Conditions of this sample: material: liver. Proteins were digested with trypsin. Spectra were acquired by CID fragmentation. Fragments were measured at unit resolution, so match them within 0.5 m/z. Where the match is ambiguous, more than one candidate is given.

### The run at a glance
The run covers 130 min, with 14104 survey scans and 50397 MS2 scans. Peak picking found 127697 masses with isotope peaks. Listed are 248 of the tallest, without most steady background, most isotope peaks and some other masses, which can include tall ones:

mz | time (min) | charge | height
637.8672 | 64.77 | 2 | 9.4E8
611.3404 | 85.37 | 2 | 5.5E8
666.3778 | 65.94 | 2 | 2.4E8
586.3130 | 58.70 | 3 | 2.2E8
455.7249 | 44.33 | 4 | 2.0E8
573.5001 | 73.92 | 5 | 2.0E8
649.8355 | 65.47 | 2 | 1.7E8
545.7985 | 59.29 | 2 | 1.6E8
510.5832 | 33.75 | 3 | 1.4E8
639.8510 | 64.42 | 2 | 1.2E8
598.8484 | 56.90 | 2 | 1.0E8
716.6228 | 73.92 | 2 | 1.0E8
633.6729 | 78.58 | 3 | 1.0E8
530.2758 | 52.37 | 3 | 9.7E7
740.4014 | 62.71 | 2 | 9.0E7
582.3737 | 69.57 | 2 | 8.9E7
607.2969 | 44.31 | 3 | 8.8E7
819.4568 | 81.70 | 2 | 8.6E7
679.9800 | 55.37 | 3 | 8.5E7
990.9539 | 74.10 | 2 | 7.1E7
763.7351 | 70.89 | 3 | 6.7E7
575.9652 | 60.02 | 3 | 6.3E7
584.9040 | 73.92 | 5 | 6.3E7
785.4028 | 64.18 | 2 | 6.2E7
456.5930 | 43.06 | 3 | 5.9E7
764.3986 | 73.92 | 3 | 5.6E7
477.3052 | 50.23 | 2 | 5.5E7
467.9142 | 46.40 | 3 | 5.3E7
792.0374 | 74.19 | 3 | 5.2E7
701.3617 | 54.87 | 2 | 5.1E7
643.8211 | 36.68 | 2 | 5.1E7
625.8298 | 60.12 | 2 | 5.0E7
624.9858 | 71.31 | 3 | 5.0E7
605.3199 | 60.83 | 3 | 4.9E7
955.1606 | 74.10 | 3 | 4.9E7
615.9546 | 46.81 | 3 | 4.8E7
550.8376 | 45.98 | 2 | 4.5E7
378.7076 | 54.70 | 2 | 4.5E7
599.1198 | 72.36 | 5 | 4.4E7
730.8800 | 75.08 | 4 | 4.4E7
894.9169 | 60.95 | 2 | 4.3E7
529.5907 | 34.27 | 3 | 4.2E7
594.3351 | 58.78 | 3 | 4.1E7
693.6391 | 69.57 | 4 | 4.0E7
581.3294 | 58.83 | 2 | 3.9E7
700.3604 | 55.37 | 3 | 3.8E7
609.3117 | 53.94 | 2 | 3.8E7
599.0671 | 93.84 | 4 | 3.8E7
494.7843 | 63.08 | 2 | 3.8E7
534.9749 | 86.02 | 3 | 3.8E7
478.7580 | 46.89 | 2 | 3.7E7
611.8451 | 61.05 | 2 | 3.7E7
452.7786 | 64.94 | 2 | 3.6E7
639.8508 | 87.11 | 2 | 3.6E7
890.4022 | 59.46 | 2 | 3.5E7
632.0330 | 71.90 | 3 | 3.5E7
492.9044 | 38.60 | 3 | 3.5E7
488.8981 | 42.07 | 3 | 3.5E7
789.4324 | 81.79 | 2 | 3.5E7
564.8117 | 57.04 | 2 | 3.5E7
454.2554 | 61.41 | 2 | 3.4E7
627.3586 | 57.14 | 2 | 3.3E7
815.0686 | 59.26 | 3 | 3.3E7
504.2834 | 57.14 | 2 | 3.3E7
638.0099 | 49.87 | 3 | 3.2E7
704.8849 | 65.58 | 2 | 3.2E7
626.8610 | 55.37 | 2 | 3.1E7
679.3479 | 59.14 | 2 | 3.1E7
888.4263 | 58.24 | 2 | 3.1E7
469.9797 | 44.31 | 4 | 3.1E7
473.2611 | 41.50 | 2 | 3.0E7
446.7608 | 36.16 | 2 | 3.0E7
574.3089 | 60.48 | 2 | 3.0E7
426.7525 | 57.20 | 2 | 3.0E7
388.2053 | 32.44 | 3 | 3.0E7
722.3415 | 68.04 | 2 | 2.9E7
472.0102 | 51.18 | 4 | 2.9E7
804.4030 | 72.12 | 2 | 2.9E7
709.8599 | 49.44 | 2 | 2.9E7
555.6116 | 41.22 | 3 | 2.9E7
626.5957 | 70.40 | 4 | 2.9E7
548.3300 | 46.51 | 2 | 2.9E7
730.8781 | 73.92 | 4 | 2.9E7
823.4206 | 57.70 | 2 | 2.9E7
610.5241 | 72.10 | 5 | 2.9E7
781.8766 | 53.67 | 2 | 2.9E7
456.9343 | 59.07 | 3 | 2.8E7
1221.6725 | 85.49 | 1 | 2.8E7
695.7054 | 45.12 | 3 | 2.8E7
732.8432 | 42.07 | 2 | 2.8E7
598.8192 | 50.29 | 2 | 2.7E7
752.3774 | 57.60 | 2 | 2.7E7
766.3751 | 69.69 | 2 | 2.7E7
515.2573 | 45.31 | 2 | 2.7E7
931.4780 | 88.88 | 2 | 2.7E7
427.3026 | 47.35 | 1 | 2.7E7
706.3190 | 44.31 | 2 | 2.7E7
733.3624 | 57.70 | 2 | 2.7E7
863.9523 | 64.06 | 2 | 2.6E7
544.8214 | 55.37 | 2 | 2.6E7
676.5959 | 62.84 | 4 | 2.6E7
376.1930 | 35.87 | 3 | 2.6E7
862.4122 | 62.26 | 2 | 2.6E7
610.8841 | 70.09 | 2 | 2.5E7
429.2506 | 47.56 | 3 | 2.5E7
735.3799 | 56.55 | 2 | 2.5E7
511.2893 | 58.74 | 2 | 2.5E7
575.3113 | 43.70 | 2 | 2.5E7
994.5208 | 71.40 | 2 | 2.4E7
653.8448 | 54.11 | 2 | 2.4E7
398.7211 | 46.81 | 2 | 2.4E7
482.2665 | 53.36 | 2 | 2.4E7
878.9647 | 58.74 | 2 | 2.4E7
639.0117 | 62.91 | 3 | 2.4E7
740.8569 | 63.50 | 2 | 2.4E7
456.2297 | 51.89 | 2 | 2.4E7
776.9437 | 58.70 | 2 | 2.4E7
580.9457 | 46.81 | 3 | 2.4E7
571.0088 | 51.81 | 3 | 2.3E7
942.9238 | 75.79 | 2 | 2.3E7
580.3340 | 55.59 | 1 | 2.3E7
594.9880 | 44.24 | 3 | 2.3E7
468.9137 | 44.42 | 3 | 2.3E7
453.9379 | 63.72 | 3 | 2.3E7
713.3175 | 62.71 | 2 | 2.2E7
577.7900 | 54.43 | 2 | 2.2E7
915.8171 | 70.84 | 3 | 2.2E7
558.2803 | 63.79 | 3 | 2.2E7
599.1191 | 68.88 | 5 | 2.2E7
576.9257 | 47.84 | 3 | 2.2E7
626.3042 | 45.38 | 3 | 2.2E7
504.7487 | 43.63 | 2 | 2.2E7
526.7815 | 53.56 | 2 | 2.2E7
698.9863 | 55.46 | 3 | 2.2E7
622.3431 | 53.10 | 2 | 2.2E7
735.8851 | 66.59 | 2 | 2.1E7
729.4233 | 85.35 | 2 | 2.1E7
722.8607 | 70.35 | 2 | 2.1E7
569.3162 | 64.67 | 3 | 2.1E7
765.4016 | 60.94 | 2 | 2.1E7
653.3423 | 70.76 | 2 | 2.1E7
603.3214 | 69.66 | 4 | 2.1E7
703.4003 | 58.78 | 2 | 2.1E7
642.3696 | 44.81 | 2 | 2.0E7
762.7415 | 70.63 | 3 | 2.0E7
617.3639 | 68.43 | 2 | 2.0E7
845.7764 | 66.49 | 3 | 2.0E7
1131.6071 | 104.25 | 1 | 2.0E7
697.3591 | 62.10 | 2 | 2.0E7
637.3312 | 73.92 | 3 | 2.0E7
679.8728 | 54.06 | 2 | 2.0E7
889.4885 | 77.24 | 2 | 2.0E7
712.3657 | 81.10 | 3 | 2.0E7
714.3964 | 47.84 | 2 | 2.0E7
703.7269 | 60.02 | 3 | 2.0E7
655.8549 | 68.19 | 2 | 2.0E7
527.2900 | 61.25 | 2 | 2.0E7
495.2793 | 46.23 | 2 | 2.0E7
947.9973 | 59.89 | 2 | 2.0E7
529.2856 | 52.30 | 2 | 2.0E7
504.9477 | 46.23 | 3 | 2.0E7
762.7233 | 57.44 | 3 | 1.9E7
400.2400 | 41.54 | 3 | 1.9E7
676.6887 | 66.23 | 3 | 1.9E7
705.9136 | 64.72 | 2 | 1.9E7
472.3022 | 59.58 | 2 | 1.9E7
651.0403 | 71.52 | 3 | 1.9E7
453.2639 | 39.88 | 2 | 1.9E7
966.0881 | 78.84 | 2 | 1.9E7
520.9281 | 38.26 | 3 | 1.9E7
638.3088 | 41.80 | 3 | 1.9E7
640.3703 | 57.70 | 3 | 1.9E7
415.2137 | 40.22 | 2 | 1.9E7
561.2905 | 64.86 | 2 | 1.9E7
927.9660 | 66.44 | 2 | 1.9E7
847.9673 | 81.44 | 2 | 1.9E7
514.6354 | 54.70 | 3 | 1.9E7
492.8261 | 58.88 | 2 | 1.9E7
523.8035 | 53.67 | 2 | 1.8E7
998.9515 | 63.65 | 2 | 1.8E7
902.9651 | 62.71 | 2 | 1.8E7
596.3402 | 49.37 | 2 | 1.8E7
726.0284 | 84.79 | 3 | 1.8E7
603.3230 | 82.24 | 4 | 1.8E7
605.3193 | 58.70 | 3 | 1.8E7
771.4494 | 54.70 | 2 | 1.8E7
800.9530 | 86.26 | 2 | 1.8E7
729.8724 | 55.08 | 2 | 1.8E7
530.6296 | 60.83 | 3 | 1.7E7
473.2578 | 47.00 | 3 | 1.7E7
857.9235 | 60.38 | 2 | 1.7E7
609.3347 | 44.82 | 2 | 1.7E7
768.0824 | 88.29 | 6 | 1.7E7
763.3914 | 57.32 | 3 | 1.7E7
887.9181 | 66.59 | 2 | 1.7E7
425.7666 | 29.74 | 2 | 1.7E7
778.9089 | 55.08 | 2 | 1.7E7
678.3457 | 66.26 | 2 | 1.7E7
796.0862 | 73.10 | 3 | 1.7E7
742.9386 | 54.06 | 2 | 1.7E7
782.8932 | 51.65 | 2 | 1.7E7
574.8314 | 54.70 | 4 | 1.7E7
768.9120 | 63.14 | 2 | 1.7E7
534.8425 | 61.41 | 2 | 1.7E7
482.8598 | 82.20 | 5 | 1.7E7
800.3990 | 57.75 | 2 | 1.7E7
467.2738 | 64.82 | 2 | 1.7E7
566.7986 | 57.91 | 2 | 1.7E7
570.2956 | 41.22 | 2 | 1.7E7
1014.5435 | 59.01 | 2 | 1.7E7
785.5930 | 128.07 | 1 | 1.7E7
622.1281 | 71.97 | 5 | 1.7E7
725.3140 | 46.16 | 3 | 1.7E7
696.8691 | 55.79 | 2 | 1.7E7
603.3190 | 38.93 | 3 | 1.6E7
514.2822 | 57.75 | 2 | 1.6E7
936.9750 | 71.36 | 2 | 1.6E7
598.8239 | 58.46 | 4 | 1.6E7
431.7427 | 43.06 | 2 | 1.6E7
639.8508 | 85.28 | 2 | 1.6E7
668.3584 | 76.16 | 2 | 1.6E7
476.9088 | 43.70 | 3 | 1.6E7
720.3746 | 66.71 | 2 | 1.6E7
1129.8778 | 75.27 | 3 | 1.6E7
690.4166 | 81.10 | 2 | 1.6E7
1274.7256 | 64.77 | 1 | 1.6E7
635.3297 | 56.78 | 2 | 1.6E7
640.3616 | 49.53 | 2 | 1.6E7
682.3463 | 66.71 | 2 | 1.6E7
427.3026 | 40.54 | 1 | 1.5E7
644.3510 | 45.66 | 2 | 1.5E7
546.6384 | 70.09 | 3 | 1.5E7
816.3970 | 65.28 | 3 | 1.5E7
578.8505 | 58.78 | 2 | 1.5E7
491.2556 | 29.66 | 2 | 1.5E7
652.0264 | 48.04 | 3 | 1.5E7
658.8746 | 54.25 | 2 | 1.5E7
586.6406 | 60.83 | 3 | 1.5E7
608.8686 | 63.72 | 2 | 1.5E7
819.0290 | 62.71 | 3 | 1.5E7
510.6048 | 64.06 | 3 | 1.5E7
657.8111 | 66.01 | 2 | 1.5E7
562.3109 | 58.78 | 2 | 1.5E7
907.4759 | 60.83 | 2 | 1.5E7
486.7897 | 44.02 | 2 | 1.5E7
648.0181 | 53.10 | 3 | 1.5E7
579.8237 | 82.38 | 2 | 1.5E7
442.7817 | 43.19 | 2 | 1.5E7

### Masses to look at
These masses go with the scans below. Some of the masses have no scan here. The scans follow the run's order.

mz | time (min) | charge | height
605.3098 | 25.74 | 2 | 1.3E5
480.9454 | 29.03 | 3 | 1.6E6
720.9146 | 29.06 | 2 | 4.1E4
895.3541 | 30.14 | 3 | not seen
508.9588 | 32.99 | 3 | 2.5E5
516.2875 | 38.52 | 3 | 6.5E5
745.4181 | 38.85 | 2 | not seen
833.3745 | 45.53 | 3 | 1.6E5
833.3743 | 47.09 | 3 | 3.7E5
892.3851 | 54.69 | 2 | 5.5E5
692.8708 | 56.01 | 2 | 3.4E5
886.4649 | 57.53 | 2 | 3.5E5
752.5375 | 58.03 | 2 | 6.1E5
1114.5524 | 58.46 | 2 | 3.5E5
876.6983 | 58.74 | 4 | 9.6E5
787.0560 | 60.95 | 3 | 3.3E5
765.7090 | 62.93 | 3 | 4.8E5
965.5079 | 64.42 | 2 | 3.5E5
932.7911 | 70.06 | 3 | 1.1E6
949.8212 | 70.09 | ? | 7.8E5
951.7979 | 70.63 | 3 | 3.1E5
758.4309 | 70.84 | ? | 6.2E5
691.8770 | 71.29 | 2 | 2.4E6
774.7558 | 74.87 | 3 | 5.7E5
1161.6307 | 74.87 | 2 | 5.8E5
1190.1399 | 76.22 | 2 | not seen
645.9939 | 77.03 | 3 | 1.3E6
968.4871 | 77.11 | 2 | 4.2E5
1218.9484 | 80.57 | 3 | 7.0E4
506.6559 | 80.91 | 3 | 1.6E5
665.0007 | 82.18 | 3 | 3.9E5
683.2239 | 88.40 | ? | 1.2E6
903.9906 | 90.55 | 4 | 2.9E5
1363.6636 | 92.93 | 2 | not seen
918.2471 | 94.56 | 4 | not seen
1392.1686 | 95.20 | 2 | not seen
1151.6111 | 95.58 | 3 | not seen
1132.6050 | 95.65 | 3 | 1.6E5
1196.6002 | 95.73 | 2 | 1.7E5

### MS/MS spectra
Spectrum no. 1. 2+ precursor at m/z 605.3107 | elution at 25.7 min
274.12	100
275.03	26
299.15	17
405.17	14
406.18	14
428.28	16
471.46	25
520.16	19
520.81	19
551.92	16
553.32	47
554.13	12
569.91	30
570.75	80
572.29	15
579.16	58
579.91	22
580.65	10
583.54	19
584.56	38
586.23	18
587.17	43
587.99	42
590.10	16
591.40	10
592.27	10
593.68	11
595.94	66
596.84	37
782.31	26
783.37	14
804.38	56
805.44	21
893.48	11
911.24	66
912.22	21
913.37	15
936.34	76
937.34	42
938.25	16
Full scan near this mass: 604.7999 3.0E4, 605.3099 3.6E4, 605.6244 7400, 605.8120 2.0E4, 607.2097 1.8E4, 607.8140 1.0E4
Explained peaks:
- 274.12: y2
- 782.31: y6
- 911.24: y7
- 520.16: y8^2
- 299.15: b2
- 428.28: b3
- 936.34: b7
- 595.94: precursor-H2O^2
- 783.37: y6+i
- 912.22: y7+i
- 937.34: b7+i
Call: [Carbamidomethyl]-LKETEYDVR, probability 0.75

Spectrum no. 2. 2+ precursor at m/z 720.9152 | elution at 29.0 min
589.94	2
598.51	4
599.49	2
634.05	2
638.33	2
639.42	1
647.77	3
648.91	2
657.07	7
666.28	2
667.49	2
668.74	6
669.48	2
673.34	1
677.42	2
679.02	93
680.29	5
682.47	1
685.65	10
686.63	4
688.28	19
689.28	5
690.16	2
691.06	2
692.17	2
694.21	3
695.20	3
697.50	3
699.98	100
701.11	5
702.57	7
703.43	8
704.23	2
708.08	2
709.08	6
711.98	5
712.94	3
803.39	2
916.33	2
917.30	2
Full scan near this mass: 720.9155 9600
Explained peaks:
- 803.39: y7
Call: KPTVVLHGYEAVK, probability 0.90

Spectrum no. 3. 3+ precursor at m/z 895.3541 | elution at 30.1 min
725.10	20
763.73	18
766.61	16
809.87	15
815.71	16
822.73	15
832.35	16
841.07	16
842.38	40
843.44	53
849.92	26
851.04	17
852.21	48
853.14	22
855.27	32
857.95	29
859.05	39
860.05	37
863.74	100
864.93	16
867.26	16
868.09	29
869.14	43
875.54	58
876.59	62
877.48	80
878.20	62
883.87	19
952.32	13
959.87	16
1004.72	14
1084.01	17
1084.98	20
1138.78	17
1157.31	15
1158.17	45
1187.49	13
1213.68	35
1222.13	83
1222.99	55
Explained peaks:
- 952.32: y8
- 875.54: y14^2
- 1084.01: y17^2
- 1157.31: y18^2
- 1222.13: y19^2
- 857.95: b13-H2O^2 or y20^3
Call: IQEFC[Carbamidomethyl]EQHYHC[Carbamidomethyl]AEGSQEEC[Carbamidomethyl]DK, probability 0.90

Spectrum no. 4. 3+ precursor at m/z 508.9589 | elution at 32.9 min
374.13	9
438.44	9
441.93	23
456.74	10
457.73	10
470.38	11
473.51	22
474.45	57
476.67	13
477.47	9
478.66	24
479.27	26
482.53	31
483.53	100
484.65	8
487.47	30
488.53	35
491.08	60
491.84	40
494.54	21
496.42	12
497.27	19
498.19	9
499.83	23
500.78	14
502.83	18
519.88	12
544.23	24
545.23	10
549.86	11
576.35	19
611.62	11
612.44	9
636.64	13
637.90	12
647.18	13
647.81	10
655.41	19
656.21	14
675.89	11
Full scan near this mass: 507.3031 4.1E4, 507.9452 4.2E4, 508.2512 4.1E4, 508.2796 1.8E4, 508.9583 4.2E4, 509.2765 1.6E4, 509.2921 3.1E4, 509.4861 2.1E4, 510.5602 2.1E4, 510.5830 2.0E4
Explained peaks:
- 374.13: y3
- 487.47: y4
- 544.23: y5
- 441.93: b9^2
- 491.08: b10^2
- 519.88: b11^2
- 576.35: b12^2
- 675.89: b14^2
- 545.23: y5+i
Call: [Carbamidomethyl]-TRPTVAAGAVGLAQR, probability 0.55

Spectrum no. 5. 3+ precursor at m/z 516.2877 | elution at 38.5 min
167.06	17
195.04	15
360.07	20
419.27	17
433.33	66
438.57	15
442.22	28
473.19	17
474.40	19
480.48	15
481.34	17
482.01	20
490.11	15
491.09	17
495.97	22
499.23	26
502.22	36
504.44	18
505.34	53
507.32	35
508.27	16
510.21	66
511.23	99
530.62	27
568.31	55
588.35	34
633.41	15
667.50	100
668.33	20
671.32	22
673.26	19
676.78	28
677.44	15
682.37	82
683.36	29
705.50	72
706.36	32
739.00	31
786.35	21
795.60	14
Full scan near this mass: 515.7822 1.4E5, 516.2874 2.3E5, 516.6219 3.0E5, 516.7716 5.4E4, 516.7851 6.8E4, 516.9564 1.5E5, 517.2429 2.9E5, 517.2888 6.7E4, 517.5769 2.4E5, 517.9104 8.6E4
Explained peaks:
- 682.37: y6
- 633.41: y10^2
- 676.78: y11^2
- 705.50: y12^2
- 195.04: b2
- 671.32: b6
- 433.33: b7^2
- 482.01: b8^2
- 481.34: y4-NH3
- 167.06: a2
- 510.21: precursor-H2O^3
- 683.36: y6+i
Call: HGSIIYH[Carbamidomethyl]PSLLPR, probability 0.85

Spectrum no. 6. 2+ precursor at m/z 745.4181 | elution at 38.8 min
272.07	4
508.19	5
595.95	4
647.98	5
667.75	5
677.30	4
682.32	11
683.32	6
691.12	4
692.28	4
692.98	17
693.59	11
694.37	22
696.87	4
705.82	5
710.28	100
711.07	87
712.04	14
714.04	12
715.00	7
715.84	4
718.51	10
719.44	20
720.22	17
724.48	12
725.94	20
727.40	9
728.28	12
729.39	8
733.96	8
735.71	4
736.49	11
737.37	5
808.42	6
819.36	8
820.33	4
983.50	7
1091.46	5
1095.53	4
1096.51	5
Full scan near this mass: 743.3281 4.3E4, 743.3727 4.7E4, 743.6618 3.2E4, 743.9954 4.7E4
Explained peaks:
- 272.07: y2
- 682.32: y6
- 819.36: y7
- 1095.53: y9
- 508.19: b5
- 808.42: b7
- 736.49: precursor-H2O^2
- 683.32: y6+i
- 820.33: y7+i
Call: HGSIIYHPSLLPR, probability 0.85

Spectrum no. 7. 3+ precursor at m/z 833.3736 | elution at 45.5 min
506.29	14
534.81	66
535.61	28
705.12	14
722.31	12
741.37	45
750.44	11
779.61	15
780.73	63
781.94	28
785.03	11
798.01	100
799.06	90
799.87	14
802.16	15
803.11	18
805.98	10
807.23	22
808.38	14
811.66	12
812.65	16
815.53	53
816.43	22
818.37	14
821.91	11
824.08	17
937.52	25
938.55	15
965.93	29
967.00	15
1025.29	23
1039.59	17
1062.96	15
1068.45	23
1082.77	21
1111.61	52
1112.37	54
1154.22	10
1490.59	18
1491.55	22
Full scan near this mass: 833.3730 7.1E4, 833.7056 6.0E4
Explained peaks: -
Call: unknown

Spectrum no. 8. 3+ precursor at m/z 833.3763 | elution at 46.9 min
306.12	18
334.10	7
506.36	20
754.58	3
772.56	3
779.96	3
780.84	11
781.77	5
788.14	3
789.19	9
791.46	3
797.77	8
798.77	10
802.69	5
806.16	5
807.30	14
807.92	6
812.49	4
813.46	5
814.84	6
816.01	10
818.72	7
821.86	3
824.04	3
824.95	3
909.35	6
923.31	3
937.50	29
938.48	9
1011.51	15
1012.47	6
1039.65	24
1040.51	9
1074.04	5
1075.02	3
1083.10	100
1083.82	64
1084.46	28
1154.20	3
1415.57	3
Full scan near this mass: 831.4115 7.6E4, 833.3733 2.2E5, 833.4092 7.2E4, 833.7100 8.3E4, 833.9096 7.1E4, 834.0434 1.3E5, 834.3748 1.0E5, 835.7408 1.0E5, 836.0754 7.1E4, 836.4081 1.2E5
Explained peaks:
- 1011.51: y9
- 506.36: y9^2
- 937.50: y17^2
- 1039.65: y19^2
- 1083.10: y20^2
- 334.10: b2
- 1074.04: y20-H2O^2
- 306.12: a2
- 1012.47: y9+i
Call: [Carbamidomethyl]-YISGFGNEC[Carbamidomethyl]ASEDPRC[Carbamidomethyl]PGSLPK, probability 0.35

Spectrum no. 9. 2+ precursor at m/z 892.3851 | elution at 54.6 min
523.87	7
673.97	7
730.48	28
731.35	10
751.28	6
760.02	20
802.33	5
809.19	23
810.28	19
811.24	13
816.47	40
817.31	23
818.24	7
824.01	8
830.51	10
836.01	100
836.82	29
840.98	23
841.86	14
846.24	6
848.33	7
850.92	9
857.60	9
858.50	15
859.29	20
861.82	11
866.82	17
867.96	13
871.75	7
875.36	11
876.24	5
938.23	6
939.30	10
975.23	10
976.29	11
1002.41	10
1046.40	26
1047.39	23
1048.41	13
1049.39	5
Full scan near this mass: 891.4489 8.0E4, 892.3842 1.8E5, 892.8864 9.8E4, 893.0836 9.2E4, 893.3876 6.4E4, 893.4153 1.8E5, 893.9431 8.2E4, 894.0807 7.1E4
Explained peaks:
- 809.19: y6
- 938.23: y7
- 846.24: b7
- 975.23: b8
Call: [Carbamidomethyl]-SC[Carbamidomethyl]LEEGLEPTC[Carbamidomethyl]FER, probability 0.35

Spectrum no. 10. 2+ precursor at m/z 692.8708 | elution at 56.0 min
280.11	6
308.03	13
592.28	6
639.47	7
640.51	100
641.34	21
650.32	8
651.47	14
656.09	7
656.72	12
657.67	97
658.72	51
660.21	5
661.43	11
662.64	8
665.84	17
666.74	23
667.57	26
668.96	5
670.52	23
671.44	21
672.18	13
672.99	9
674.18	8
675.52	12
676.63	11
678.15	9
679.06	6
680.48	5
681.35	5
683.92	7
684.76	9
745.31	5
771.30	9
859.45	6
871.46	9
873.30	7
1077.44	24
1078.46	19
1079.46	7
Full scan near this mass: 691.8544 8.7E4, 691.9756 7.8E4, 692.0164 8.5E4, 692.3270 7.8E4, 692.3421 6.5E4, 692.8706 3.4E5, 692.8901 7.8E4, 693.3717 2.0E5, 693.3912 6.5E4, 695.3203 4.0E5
Explained peaks:
- 745.31: y7
- 1077.44: y10
- 308.03: b2
- 640.51: b5
- 280.11: a2
- 683.92: precursor-H2O^2
- 641.34: b5+i
- 1078.46: y10+i
Call: [Carbamidomethyl]-HLGFQSAVEALR, probability 0.30; H[Carbamidomethyl]LGFQSAVEALR, probability 0.05

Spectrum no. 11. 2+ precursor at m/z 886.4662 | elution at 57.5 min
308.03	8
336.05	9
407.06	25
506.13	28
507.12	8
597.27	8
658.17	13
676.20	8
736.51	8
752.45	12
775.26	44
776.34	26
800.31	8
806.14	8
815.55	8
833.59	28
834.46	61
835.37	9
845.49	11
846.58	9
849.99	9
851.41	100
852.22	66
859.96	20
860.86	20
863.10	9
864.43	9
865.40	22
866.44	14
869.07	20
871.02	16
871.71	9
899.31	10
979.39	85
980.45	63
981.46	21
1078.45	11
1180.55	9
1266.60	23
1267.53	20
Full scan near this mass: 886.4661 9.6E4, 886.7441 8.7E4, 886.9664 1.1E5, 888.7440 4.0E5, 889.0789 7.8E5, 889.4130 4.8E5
Explained peaks:
- 597.27: y5
- 979.39: y9
- 1078.45: y10
- 1266.60: y12
- 800.31: y15^2
- 336.05: b2
- 407.06: b3
- 506.13: b4
- 864.43: y8-H2O
- 865.40: y8-NH3
- 676.20: b6-H2O
- 775.26: b7-H2O
- 308.03: a2
- 507.12: b4+i
- 776.34: b7-H2O+i
- 866.44: y8-NH3+i
- 980.45: y9+i
- 1267.53: y12+i
Call: [Carbamidomethyl]-DYAVSTVPVADSLHLK, probability 0.35; D[Carbamidomethyl]YAVSTVPVADSLHLK, probability 0.05

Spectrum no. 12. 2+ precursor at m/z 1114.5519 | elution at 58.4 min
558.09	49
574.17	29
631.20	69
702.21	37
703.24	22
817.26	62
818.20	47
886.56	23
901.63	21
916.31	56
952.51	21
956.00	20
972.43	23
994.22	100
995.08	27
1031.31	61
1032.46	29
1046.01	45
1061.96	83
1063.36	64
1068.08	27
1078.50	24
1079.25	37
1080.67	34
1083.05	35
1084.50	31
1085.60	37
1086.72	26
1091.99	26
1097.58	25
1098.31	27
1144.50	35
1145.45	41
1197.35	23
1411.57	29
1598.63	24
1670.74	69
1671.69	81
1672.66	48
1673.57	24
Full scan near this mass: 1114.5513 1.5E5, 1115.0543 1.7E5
Explained peaks:
- 574.17: y5
- 631.20: y6
- 702.21: y7
- 817.26: y8
- 916.31: y9
- 1031.31: y10
- 1144.50: y11
- 1670.74: y16
- 886.56: y17^2
- 994.22: y19^2
- 558.09: b5
- 1084.50: b10
- 1411.57: b13
- 703.24: y7+i
- 1032.46: y10+i
- 1671.69: y16+i
Call: [Carbamidomethyl]-AISQTPGC[Carbamidomethyl]VLLDVDAGPSTNR, probability 0.70

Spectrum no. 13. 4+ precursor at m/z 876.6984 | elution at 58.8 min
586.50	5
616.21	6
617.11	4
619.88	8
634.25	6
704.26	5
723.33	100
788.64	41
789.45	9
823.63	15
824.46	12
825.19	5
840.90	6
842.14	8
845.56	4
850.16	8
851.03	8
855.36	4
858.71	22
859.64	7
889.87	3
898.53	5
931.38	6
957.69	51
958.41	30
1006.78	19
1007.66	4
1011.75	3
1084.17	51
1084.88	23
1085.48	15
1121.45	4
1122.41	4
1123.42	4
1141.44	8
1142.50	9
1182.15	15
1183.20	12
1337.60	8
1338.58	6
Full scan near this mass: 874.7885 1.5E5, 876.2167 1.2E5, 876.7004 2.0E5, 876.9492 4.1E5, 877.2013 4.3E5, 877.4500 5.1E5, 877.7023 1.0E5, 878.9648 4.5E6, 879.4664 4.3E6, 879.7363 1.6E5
Explained peaks:
- 898.53: y16^2
- 1084.17: y19^2
- 723.33: y19^3
- 1182.15: y21^2
- 788.64: y21^3
- 858.71: y23^3
- 957.69: y26^3
- 1006.78: y27^3
- 634.25: b6
- 931.38: b9
- 1141.44: b11
- 1337.60: b13
- 616.21: b6-H2O
- 1123.42: b11-H2O
- 1338.58: b13+i
Call: VTGTQFPEAPLPVPC[Carbamidomethyl]NPNDVSH[Carbamidomethyl]GYVTVKPGIR, probability 0.20; VTGTQFPEAPLPVPC[Carbamidomethyl]NPND[Carbamidomethyl]VSHGYVTVKPGIR, probability 0.10; VTGTQFPEAPLPVPC[Carbamidomethyl]NPNDVSHGYVTVK[Carbamidomethyl]PGIR, probability 0.05

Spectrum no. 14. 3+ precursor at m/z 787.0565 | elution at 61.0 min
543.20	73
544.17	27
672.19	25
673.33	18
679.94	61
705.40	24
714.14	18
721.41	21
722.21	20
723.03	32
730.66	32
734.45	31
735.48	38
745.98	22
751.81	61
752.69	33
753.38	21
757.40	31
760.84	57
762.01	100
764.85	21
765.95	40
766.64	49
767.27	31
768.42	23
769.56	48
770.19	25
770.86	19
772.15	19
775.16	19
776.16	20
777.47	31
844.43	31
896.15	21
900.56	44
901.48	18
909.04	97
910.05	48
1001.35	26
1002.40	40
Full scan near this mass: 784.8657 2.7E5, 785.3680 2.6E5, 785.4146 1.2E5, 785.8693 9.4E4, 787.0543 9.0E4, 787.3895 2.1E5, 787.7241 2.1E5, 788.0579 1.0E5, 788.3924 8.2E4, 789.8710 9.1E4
Explained peaks:
- 543.20: y5
- 672.19: y6
- 900.56: y8
- 1001.35: y9
- 679.94: b12^2
- 730.66: b13^2
- 844.43: b15^2
- 909.04: b16^2
- 721.41: y13^2 or b13-H2O^2
- 544.17: y5+i
- 901.48: y8+i
Call: AFEEEQALRGNLTDLEPN[Deamidated]GVR, probability 0.60; AFEEEQALRGNLTDLEPNGVR[Deamidated], probability 0.05

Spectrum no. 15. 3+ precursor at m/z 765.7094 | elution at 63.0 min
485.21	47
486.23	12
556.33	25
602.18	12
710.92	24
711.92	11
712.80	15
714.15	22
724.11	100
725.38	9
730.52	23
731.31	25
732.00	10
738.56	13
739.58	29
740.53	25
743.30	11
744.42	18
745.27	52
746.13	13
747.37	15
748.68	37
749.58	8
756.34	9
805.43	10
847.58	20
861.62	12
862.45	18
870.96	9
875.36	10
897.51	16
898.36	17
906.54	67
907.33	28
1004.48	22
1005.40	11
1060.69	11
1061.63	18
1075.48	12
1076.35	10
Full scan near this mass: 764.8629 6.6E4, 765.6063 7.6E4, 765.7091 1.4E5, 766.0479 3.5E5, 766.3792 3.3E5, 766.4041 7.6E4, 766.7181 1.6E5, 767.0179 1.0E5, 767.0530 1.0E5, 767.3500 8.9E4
Explained peaks:
- 875.36: y6
- 1075.48: y8
- 861.62: b9
- 1060.69: b11
- 710.92: b14^2
- 847.58: b16^2
- 744.42: y5-H2O
- 745.27: y5-NH3
- 1004.48: y7 or b18^2
- 746.13: y5-NH3+i
- 1076.35: y8+i
Call: [Carbamidomethyl]-GHPLGATGLAQC[Carbamidomethyl]AELC[Carbamidomethyl]WQLR, probability 0.35

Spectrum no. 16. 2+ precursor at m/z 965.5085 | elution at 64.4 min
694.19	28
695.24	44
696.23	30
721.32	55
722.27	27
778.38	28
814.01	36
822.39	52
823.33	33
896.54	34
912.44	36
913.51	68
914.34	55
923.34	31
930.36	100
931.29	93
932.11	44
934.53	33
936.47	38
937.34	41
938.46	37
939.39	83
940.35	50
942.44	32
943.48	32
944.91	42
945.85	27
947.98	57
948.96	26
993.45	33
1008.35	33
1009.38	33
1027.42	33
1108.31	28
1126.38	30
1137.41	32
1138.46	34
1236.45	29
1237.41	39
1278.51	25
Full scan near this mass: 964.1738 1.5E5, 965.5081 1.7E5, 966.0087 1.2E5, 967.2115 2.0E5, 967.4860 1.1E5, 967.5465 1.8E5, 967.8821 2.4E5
Explained peaks: -
Call: unknown

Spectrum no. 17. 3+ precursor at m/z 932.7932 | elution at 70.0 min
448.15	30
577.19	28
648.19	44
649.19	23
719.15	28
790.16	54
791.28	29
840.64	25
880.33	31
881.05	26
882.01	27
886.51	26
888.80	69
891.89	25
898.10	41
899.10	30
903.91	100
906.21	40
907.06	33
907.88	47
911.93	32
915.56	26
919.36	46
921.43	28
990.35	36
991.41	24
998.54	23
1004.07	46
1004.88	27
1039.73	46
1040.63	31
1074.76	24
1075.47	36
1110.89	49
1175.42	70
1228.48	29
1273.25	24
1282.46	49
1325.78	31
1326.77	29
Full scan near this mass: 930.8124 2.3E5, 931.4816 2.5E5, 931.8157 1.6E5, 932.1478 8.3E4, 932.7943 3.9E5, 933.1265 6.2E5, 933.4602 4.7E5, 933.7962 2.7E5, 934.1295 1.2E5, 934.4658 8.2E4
Explained peaks:
- 448.15: y4
- 577.19: y5
- 648.19: y6
- 719.15: y7
- 790.16: y8
- 919.36: y9
- 990.35: y10
- 903.91: b15^2
- 1004.07: b17^2
- 1039.73: b18^2
- 1075.47: b19^2
- 1110.89: b20^2
- 1175.42: b21^2
- 1282.46: b23^2
- 1325.78: b24^2
- 1273.25: b23-H2O^2
- 649.19: y6+i
- 791.28: y8+i
- 991.41: y10+i
Call: LLQDYHDSYLLSETQAEAAAETLSK, probability 0.90

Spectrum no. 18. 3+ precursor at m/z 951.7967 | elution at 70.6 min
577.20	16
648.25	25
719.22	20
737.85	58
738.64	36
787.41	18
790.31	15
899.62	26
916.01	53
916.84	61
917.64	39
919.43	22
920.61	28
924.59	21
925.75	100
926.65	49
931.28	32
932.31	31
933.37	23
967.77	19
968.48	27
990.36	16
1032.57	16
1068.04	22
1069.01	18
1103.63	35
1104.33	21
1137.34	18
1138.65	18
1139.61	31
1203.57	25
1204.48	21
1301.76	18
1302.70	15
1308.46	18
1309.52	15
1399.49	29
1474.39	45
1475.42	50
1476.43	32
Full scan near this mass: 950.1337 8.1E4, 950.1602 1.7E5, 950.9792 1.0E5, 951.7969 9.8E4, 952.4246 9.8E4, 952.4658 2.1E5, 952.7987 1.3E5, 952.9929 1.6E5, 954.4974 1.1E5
Explained peaks:
- 577.20: y5
- 648.25: y6
- 719.22: y7
- 790.31: y8
- 919.43: y9
- 990.36: y10
- 967.77: b16^2
- 1032.57: b17^2
- 1068.04: b18^2
- 1103.63: b19^2
- 1203.57: b21^2
- 1301.76: b23-H2O^2
Call: [Carbamidomethyl]-LLQDYHDSYLLSETQAEAAAETLSK, probability 0.20; LLQDYH[Carbamidomethyl]DSYLLSETQAEAAAETLSK, probability 0.05

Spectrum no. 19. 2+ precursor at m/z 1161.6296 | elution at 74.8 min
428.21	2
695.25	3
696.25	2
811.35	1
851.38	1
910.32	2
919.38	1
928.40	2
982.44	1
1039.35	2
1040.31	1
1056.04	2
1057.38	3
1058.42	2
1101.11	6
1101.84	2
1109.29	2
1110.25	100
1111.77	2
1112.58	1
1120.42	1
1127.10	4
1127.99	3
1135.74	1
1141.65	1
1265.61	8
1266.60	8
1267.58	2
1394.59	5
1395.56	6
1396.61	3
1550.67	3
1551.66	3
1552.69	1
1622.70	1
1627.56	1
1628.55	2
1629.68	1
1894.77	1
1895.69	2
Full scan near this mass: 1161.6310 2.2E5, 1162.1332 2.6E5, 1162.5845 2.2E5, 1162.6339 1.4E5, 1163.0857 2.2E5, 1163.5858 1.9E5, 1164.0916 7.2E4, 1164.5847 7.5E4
Explained peaks:
- 428.21: y4
- 695.25: y7
- 851.38: y9
- 982.44: y10
- 1265.61: y13
- 1394.59: y14
- 1550.67: y16
- 1057.38: b10
- 696.25: y7+i
- 1058.42: b10+i
- 1551.66: y16+i
Call: IVSWSQAGVEPSVMGVGPIPAIK, probability 0.90

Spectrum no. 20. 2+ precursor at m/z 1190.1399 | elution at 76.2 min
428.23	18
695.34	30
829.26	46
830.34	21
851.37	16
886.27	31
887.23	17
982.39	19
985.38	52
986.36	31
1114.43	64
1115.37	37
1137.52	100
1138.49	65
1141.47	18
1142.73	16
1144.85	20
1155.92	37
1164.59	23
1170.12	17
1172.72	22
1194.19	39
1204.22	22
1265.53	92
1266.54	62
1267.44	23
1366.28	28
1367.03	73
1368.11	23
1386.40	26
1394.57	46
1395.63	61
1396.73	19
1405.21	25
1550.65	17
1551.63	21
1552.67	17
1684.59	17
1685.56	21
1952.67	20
Explained peaks:
- 428.23: y4
- 695.34: y7
- 851.37: y9
- 982.39: y10
- 1265.53: y13
- 1394.57: y14
- 1550.65: y16
- 829.26: b7
- 886.27: b8
- 985.38: b9
- 1114.43: b10
- 1684.59: b16
- 830.34: b7+i
- 887.23: b8+i
- 986.36: b9+i
- 1115.37: b10+i
- 1266.54: y13+i
- 1685.56: b16+i
Call: [Carbamidomethyl]-IVSWSQAGVEPSVMGVGPIPAIK, probability 0.40

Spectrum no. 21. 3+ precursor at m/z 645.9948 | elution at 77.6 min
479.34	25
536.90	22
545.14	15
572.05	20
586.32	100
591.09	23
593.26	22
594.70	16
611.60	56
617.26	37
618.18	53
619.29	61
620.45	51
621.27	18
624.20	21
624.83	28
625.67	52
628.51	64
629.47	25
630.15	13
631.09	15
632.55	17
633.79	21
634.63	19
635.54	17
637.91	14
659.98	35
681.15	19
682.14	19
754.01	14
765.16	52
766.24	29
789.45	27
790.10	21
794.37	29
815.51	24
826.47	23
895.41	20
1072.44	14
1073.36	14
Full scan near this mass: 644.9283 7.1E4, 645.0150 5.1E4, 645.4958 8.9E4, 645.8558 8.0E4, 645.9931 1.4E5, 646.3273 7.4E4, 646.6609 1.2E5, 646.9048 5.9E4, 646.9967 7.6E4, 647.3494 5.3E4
Explained peaks:
- 618.18: y5
- 765.16: y6
- 572.05: y9^2
- 628.51: y10^2
- 790.10: y13^2
- 681.15: b6
- 794.37: b7
- 479.34: b8^2
- 1072.44: b9
- 536.90: b9^2
- 586.32: b10^2
- 659.98: b11^2
- 815.51: b14^2
- 895.41: b15^2
- 766.24: y6+i
Call: HGYPLILYDVFPDVC[Carbamidomethyl]K, probability 0.99

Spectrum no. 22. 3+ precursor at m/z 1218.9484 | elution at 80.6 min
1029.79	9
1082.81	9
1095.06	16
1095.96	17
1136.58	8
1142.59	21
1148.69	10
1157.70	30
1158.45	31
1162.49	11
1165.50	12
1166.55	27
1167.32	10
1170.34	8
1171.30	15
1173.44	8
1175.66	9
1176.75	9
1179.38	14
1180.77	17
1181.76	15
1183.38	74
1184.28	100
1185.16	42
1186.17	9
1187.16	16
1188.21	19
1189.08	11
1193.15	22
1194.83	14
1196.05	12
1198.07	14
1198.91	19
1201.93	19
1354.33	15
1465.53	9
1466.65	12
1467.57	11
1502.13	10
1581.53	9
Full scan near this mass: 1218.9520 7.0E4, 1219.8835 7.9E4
Explained peaks:
- 1183.38: y12
- 1465.53: y15
- 1175.66: y24^2
- 1095.06: b20^2
- 1502.13: b28^2
- 1166.55: y12-NH3 or y24-H2O^2
Call: FTYPSRPDIQVLNGLSVSVDPGQTLAFVGSSGC[Carbamidomethyl]GK at M+1, probability 0.60

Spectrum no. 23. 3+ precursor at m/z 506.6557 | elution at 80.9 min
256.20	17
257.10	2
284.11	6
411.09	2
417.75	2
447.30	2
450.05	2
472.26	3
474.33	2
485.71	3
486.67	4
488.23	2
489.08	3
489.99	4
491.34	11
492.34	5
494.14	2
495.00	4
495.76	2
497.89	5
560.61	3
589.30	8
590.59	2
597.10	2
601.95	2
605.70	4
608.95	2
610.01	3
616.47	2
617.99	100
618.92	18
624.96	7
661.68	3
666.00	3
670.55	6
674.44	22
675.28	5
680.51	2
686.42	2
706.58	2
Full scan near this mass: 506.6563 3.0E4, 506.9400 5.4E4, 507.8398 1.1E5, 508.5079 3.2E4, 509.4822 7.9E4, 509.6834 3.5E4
Explained peaks:
- 472.26: y4
- 589.30: y11^2
- 617.99: y12^2
- 674.44: y13^2
- 284.11: b2
- 474.33: b9^2
- 256.20: a2
Call: [Carbamidomethyl]-ILGGSVLHLVLALR, probability 0.75

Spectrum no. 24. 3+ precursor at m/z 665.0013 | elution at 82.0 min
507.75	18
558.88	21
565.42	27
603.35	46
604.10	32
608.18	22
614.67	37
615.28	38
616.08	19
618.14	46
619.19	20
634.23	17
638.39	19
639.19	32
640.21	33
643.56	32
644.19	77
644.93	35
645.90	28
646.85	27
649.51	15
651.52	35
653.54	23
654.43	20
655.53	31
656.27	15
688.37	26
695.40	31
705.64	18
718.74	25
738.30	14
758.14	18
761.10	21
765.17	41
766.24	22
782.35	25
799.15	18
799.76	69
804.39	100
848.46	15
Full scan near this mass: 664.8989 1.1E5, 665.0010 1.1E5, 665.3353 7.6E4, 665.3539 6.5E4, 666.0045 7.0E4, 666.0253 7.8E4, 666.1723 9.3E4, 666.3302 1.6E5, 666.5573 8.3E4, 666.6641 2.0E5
Explained peaks:
- 618.14: y5
- 765.17: y6
- 738.30: b6
- 507.75: b8^2
- 565.42: b9^2
- 615.28: b10^2
- 688.37: b11^2
- 619.19: y5+i
- 766.24: y6+i
Call: [Carbamidomethyl]-HGYPLILYDVFPDVC[Carbamidomethyl]K, probability 0.35

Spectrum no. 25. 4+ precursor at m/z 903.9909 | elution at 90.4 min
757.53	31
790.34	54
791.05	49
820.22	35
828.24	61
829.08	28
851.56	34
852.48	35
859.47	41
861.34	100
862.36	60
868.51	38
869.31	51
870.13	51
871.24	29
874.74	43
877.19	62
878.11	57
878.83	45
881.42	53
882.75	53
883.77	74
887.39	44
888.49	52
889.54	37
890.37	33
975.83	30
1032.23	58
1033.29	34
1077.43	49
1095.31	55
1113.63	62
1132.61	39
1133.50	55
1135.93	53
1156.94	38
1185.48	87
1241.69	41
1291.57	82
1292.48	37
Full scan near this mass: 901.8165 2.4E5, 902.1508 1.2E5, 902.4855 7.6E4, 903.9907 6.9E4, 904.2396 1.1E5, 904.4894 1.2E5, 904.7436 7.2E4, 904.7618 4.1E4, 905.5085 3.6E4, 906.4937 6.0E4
Explained peaks:
- 852.48: b19^2
- 1135.93: b25^2
- 1185.48: b26^2
- 1241.69: b27^2
- 1291.57: b28^2
Call: HVTVIGGGLMGAGIAQVAAATGHTVVLVDQTEDILAK, probability 0.90

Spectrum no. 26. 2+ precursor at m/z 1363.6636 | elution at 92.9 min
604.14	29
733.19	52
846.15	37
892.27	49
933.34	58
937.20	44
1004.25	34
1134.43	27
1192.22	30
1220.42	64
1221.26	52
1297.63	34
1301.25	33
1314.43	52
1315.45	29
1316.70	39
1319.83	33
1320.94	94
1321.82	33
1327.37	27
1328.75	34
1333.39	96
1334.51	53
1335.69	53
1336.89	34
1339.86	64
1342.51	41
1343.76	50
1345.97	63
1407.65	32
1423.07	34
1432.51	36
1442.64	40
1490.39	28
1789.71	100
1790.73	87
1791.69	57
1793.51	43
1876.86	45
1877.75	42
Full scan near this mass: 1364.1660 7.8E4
Explained peaks:
- 604.14: y5
- 733.19: y6
- 846.15: y7
- 933.34: y8
- 1004.25: y9
- 1220.42: y11
- 1333.39: y12
- 1432.51: y13
- 1789.71: y16
- 1876.86: y17
- 937.20: b9
- 1221.26: y11+i
- 1334.51: y12+i
- 1790.73: y16+i
- 1877.75: y17+i
Call: DQVAYSDASPFLVLSEASLEDLNSR, probability 0.90

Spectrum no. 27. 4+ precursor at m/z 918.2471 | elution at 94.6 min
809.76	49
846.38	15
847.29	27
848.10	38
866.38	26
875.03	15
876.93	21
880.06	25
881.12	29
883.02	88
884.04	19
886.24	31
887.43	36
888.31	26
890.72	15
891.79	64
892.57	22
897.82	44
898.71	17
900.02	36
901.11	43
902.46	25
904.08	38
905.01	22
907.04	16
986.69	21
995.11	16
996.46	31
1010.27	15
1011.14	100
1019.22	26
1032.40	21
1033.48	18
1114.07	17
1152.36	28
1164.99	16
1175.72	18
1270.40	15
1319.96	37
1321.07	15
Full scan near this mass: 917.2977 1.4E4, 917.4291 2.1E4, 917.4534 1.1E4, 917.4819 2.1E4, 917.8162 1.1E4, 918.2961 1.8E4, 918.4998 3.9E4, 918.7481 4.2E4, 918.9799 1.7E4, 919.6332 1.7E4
Explained peaks:
- 1032.40: y9
- 1175.72: y23^2
- 881.12: b19^2
- 1270.40: b27^2
- 847.29: b27^3
- 1319.96: b28^2
- 986.69: b22-H2O^2
- 809.76: b26^3 or b17^2
Call: [Carbamidomethyl]-HVTVIGGGLMGAGIAQVAAATGHTVVLVDQTEDILAK, probability 0.25

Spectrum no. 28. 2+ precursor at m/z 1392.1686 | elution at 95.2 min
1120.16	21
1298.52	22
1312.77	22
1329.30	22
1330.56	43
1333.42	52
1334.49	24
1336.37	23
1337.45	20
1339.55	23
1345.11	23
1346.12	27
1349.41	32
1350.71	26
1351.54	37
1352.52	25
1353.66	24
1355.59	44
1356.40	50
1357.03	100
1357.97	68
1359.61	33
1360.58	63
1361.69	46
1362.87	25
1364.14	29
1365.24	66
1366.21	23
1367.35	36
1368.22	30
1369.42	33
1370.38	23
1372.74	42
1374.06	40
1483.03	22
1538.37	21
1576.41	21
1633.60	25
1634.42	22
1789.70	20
Explained peaks:
- 1333.42: y12
- 1789.70: y16
- 1351.54: b12
- 1334.49: y12+i
- 1352.52: b12+i
Call: [Carbamidomethyl]-DQVAYSDASPFLVLSEASLEDLNSR, probability 0.30; NSGELEATSAFLASGQRADGYPIWSR, probability 0.05

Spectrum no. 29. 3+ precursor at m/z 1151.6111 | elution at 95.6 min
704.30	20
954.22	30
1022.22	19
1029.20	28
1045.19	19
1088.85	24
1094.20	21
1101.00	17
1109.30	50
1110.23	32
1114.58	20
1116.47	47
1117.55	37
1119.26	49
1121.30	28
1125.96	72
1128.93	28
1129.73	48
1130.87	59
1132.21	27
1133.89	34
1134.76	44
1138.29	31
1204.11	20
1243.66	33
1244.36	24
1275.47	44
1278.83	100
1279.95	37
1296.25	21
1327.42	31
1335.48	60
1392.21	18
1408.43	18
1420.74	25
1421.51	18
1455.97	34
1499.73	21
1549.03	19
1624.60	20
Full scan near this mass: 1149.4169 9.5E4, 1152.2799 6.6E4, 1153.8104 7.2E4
Explained peaks:
- 954.22: y18^2
- 1128.93: y21^2
- 1278.83: y24^2
- 1335.48: y25^2
- 1392.21: y26^2
- 1420.74: y27^2
- 1455.97: y28^2
- 1499.73: y29^2
- 1549.03: y30^2
Call: WGIVSAGLIANDFTTVLSSLPSSEH[Carbamidomethyl]QVVAVAAR, probability 0.25; WGIVSAGLIANDFTTVLSSLPSSE[Carbamidomethyl]HQVVAVAAR, probability 0.10

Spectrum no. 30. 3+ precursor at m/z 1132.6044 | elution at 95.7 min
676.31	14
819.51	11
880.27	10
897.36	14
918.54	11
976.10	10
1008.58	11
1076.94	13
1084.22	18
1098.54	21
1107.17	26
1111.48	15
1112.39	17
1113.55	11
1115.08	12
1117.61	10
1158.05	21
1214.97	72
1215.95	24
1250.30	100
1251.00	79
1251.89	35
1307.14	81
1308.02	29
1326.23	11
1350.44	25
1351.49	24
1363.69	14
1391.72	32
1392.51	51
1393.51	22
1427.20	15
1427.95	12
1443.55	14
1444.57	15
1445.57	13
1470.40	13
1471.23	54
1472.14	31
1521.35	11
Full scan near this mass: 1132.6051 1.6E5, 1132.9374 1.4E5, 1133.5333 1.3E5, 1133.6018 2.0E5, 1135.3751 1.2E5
Explained peaks:
- 819.51: y16^2
- 976.10: y19^2
- 1158.05: y22^2
- 1214.97: y23^2
- 1250.30: y24^2
- 1307.14: y25^2
- 1363.69: y26^2
- 1391.72: y27^2
- 1427.20: y28^2
- 1471.23: y29^2
- 897.36: b9
- 880.27: b17^2
Call: WGIVSAGLIANDFTTVLSSLPSSEHQVVAVAAR, probability 0.90

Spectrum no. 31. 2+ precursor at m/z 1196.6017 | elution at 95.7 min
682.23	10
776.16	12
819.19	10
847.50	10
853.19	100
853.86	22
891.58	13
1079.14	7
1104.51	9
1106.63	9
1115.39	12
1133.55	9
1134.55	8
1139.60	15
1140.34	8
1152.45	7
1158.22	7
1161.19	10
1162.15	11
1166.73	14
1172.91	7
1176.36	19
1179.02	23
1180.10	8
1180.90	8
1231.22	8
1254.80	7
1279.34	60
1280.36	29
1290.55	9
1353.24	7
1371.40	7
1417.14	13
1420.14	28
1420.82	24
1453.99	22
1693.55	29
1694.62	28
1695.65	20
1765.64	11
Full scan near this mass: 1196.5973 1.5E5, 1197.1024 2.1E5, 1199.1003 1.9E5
Explained peaks:
- 819.19: y6
- 1693.55: y13
- 847.50: y13^2
- 1279.34: b12
- 1353.24: y10-NH3
- 1133.55: b11-NH3
- 682.23: y5 or b7-NH3
- 1134.55: b11-NH3+i
- 1280.36: b12+i
- 1694.62: y13+i
Call: DLGTQLAPIIQEFFHSEQYR, probability 0.60

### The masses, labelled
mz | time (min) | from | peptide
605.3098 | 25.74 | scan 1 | [Carbamidomethyl]-LKETEYDVR (uncertain)
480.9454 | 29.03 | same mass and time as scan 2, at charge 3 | KPTVVLHGYEAVK
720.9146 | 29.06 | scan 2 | KPTVVLHGYEAVK
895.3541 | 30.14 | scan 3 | IQEFC[Carbamidomethyl]EQHYHC[Carbamidomethyl]AEGSQEEC[Carbamidomethyl]DK
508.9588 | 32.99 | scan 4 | [Carbamidomethyl]-TRPTVAAGAVGLAQR (uncertain)
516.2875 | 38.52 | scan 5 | HGSIIYH[Carbamidomethyl]PSLLPR
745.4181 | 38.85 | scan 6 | HGSIIYHPSLLPR
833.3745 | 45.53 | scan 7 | not assigned
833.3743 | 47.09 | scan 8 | [Carbamidomethyl]-YISGFGNEC[Carbamidomethyl]ASEDPRC[Carbamidomethyl]PGSLPK (only a guess)
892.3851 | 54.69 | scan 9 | [Carbamidomethyl]-SC[Carbamidomethyl]LEEGLEPTC[Carbamidomethyl]FER (only a guess)
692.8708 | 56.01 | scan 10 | [Carbamidomethyl]-HLGFQSAVEALR (only a guess)
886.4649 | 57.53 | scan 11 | [Carbamidomethyl]-DYAVSTVPVADSLHLK (only a guess)
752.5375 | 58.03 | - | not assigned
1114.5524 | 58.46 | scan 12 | [Carbamidomethyl]-AISQTPGC[Carbamidomethyl]VLLDVDAGPSTNR (uncertain)
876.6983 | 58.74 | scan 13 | VTGTQFPEAPLPVPC[Carbamidomethyl]NPNDVSH[Carbamidomethyl]GYVTVKPGIR (only a guess)
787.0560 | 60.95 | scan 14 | AFEEEQALRGNLTDLEPN[Deamidated]GVR (uncertain)
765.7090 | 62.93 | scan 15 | [Carbamidomethyl]-GHPLGATGLAQC[Carbamidomethyl]AELC[Carbamidomethyl]WQLR (only a guess)
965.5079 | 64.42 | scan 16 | not assigned
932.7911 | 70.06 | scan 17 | LLQDYHDSYLLSETQAEAAAETLSK
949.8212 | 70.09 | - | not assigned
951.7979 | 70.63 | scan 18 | [Carbamidomethyl]-LLQDYHDSYLLSETQAEAAAETLSK (only a guess)
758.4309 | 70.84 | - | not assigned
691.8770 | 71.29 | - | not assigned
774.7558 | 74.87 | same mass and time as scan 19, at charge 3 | IVSWSQAGVEPSVMGVGPIPAIK
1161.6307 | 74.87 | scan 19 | IVSWSQAGVEPSVMGVGPIPAIK
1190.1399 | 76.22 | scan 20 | [Carbamidomethyl]-IVSWSQAGVEPSVMGVGPIPAIK (only a guess)
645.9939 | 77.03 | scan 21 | HGYPLILYDVFPDVC[Carbamidomethyl]K
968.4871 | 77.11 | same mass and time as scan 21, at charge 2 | HGYPLILYDVFPDVC[Carbamidomethyl]K
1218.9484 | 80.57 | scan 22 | FTYPSRPDIQVLNGLSVSVDPGQTLAFVGSSGC[Carbamidomethyl]GK at M+1 (uncertain)
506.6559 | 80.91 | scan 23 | [Carbamidomethyl]-ILGGSVLHLVLALR (uncertain)
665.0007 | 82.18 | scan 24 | [Carbamidomethyl]-HGYPLILYDVFPDVC[Carbamidomethyl]K (only a guess)
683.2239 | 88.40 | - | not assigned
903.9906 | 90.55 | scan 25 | HVTVIGGGLMGAGIAQVAAATGHTVVLVDQTEDILAK
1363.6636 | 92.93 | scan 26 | DQVAYSDASPFLVLSEASLEDLNSR
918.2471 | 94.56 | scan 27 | [Carbamidomethyl]-HVTVIGGGLMGAGIAQVAAATGHTVVLVDQTEDILAK (only a guess)
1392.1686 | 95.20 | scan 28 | [Carbamidomethyl]-DQVAYSDASPFLVLSEASLEDLNSR (only a guess)
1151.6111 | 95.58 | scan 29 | WGIVSAGLIANDFTTVLSSLPSSEH[Carbamidomethyl]QVVAVAAR (only a guess)
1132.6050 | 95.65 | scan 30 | WGIVSAGLIANDFTTVLSSLPSSEHQVVAVAAR
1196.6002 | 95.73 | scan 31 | DLGTQLAPIIQEFFHSEQYR (uncertain)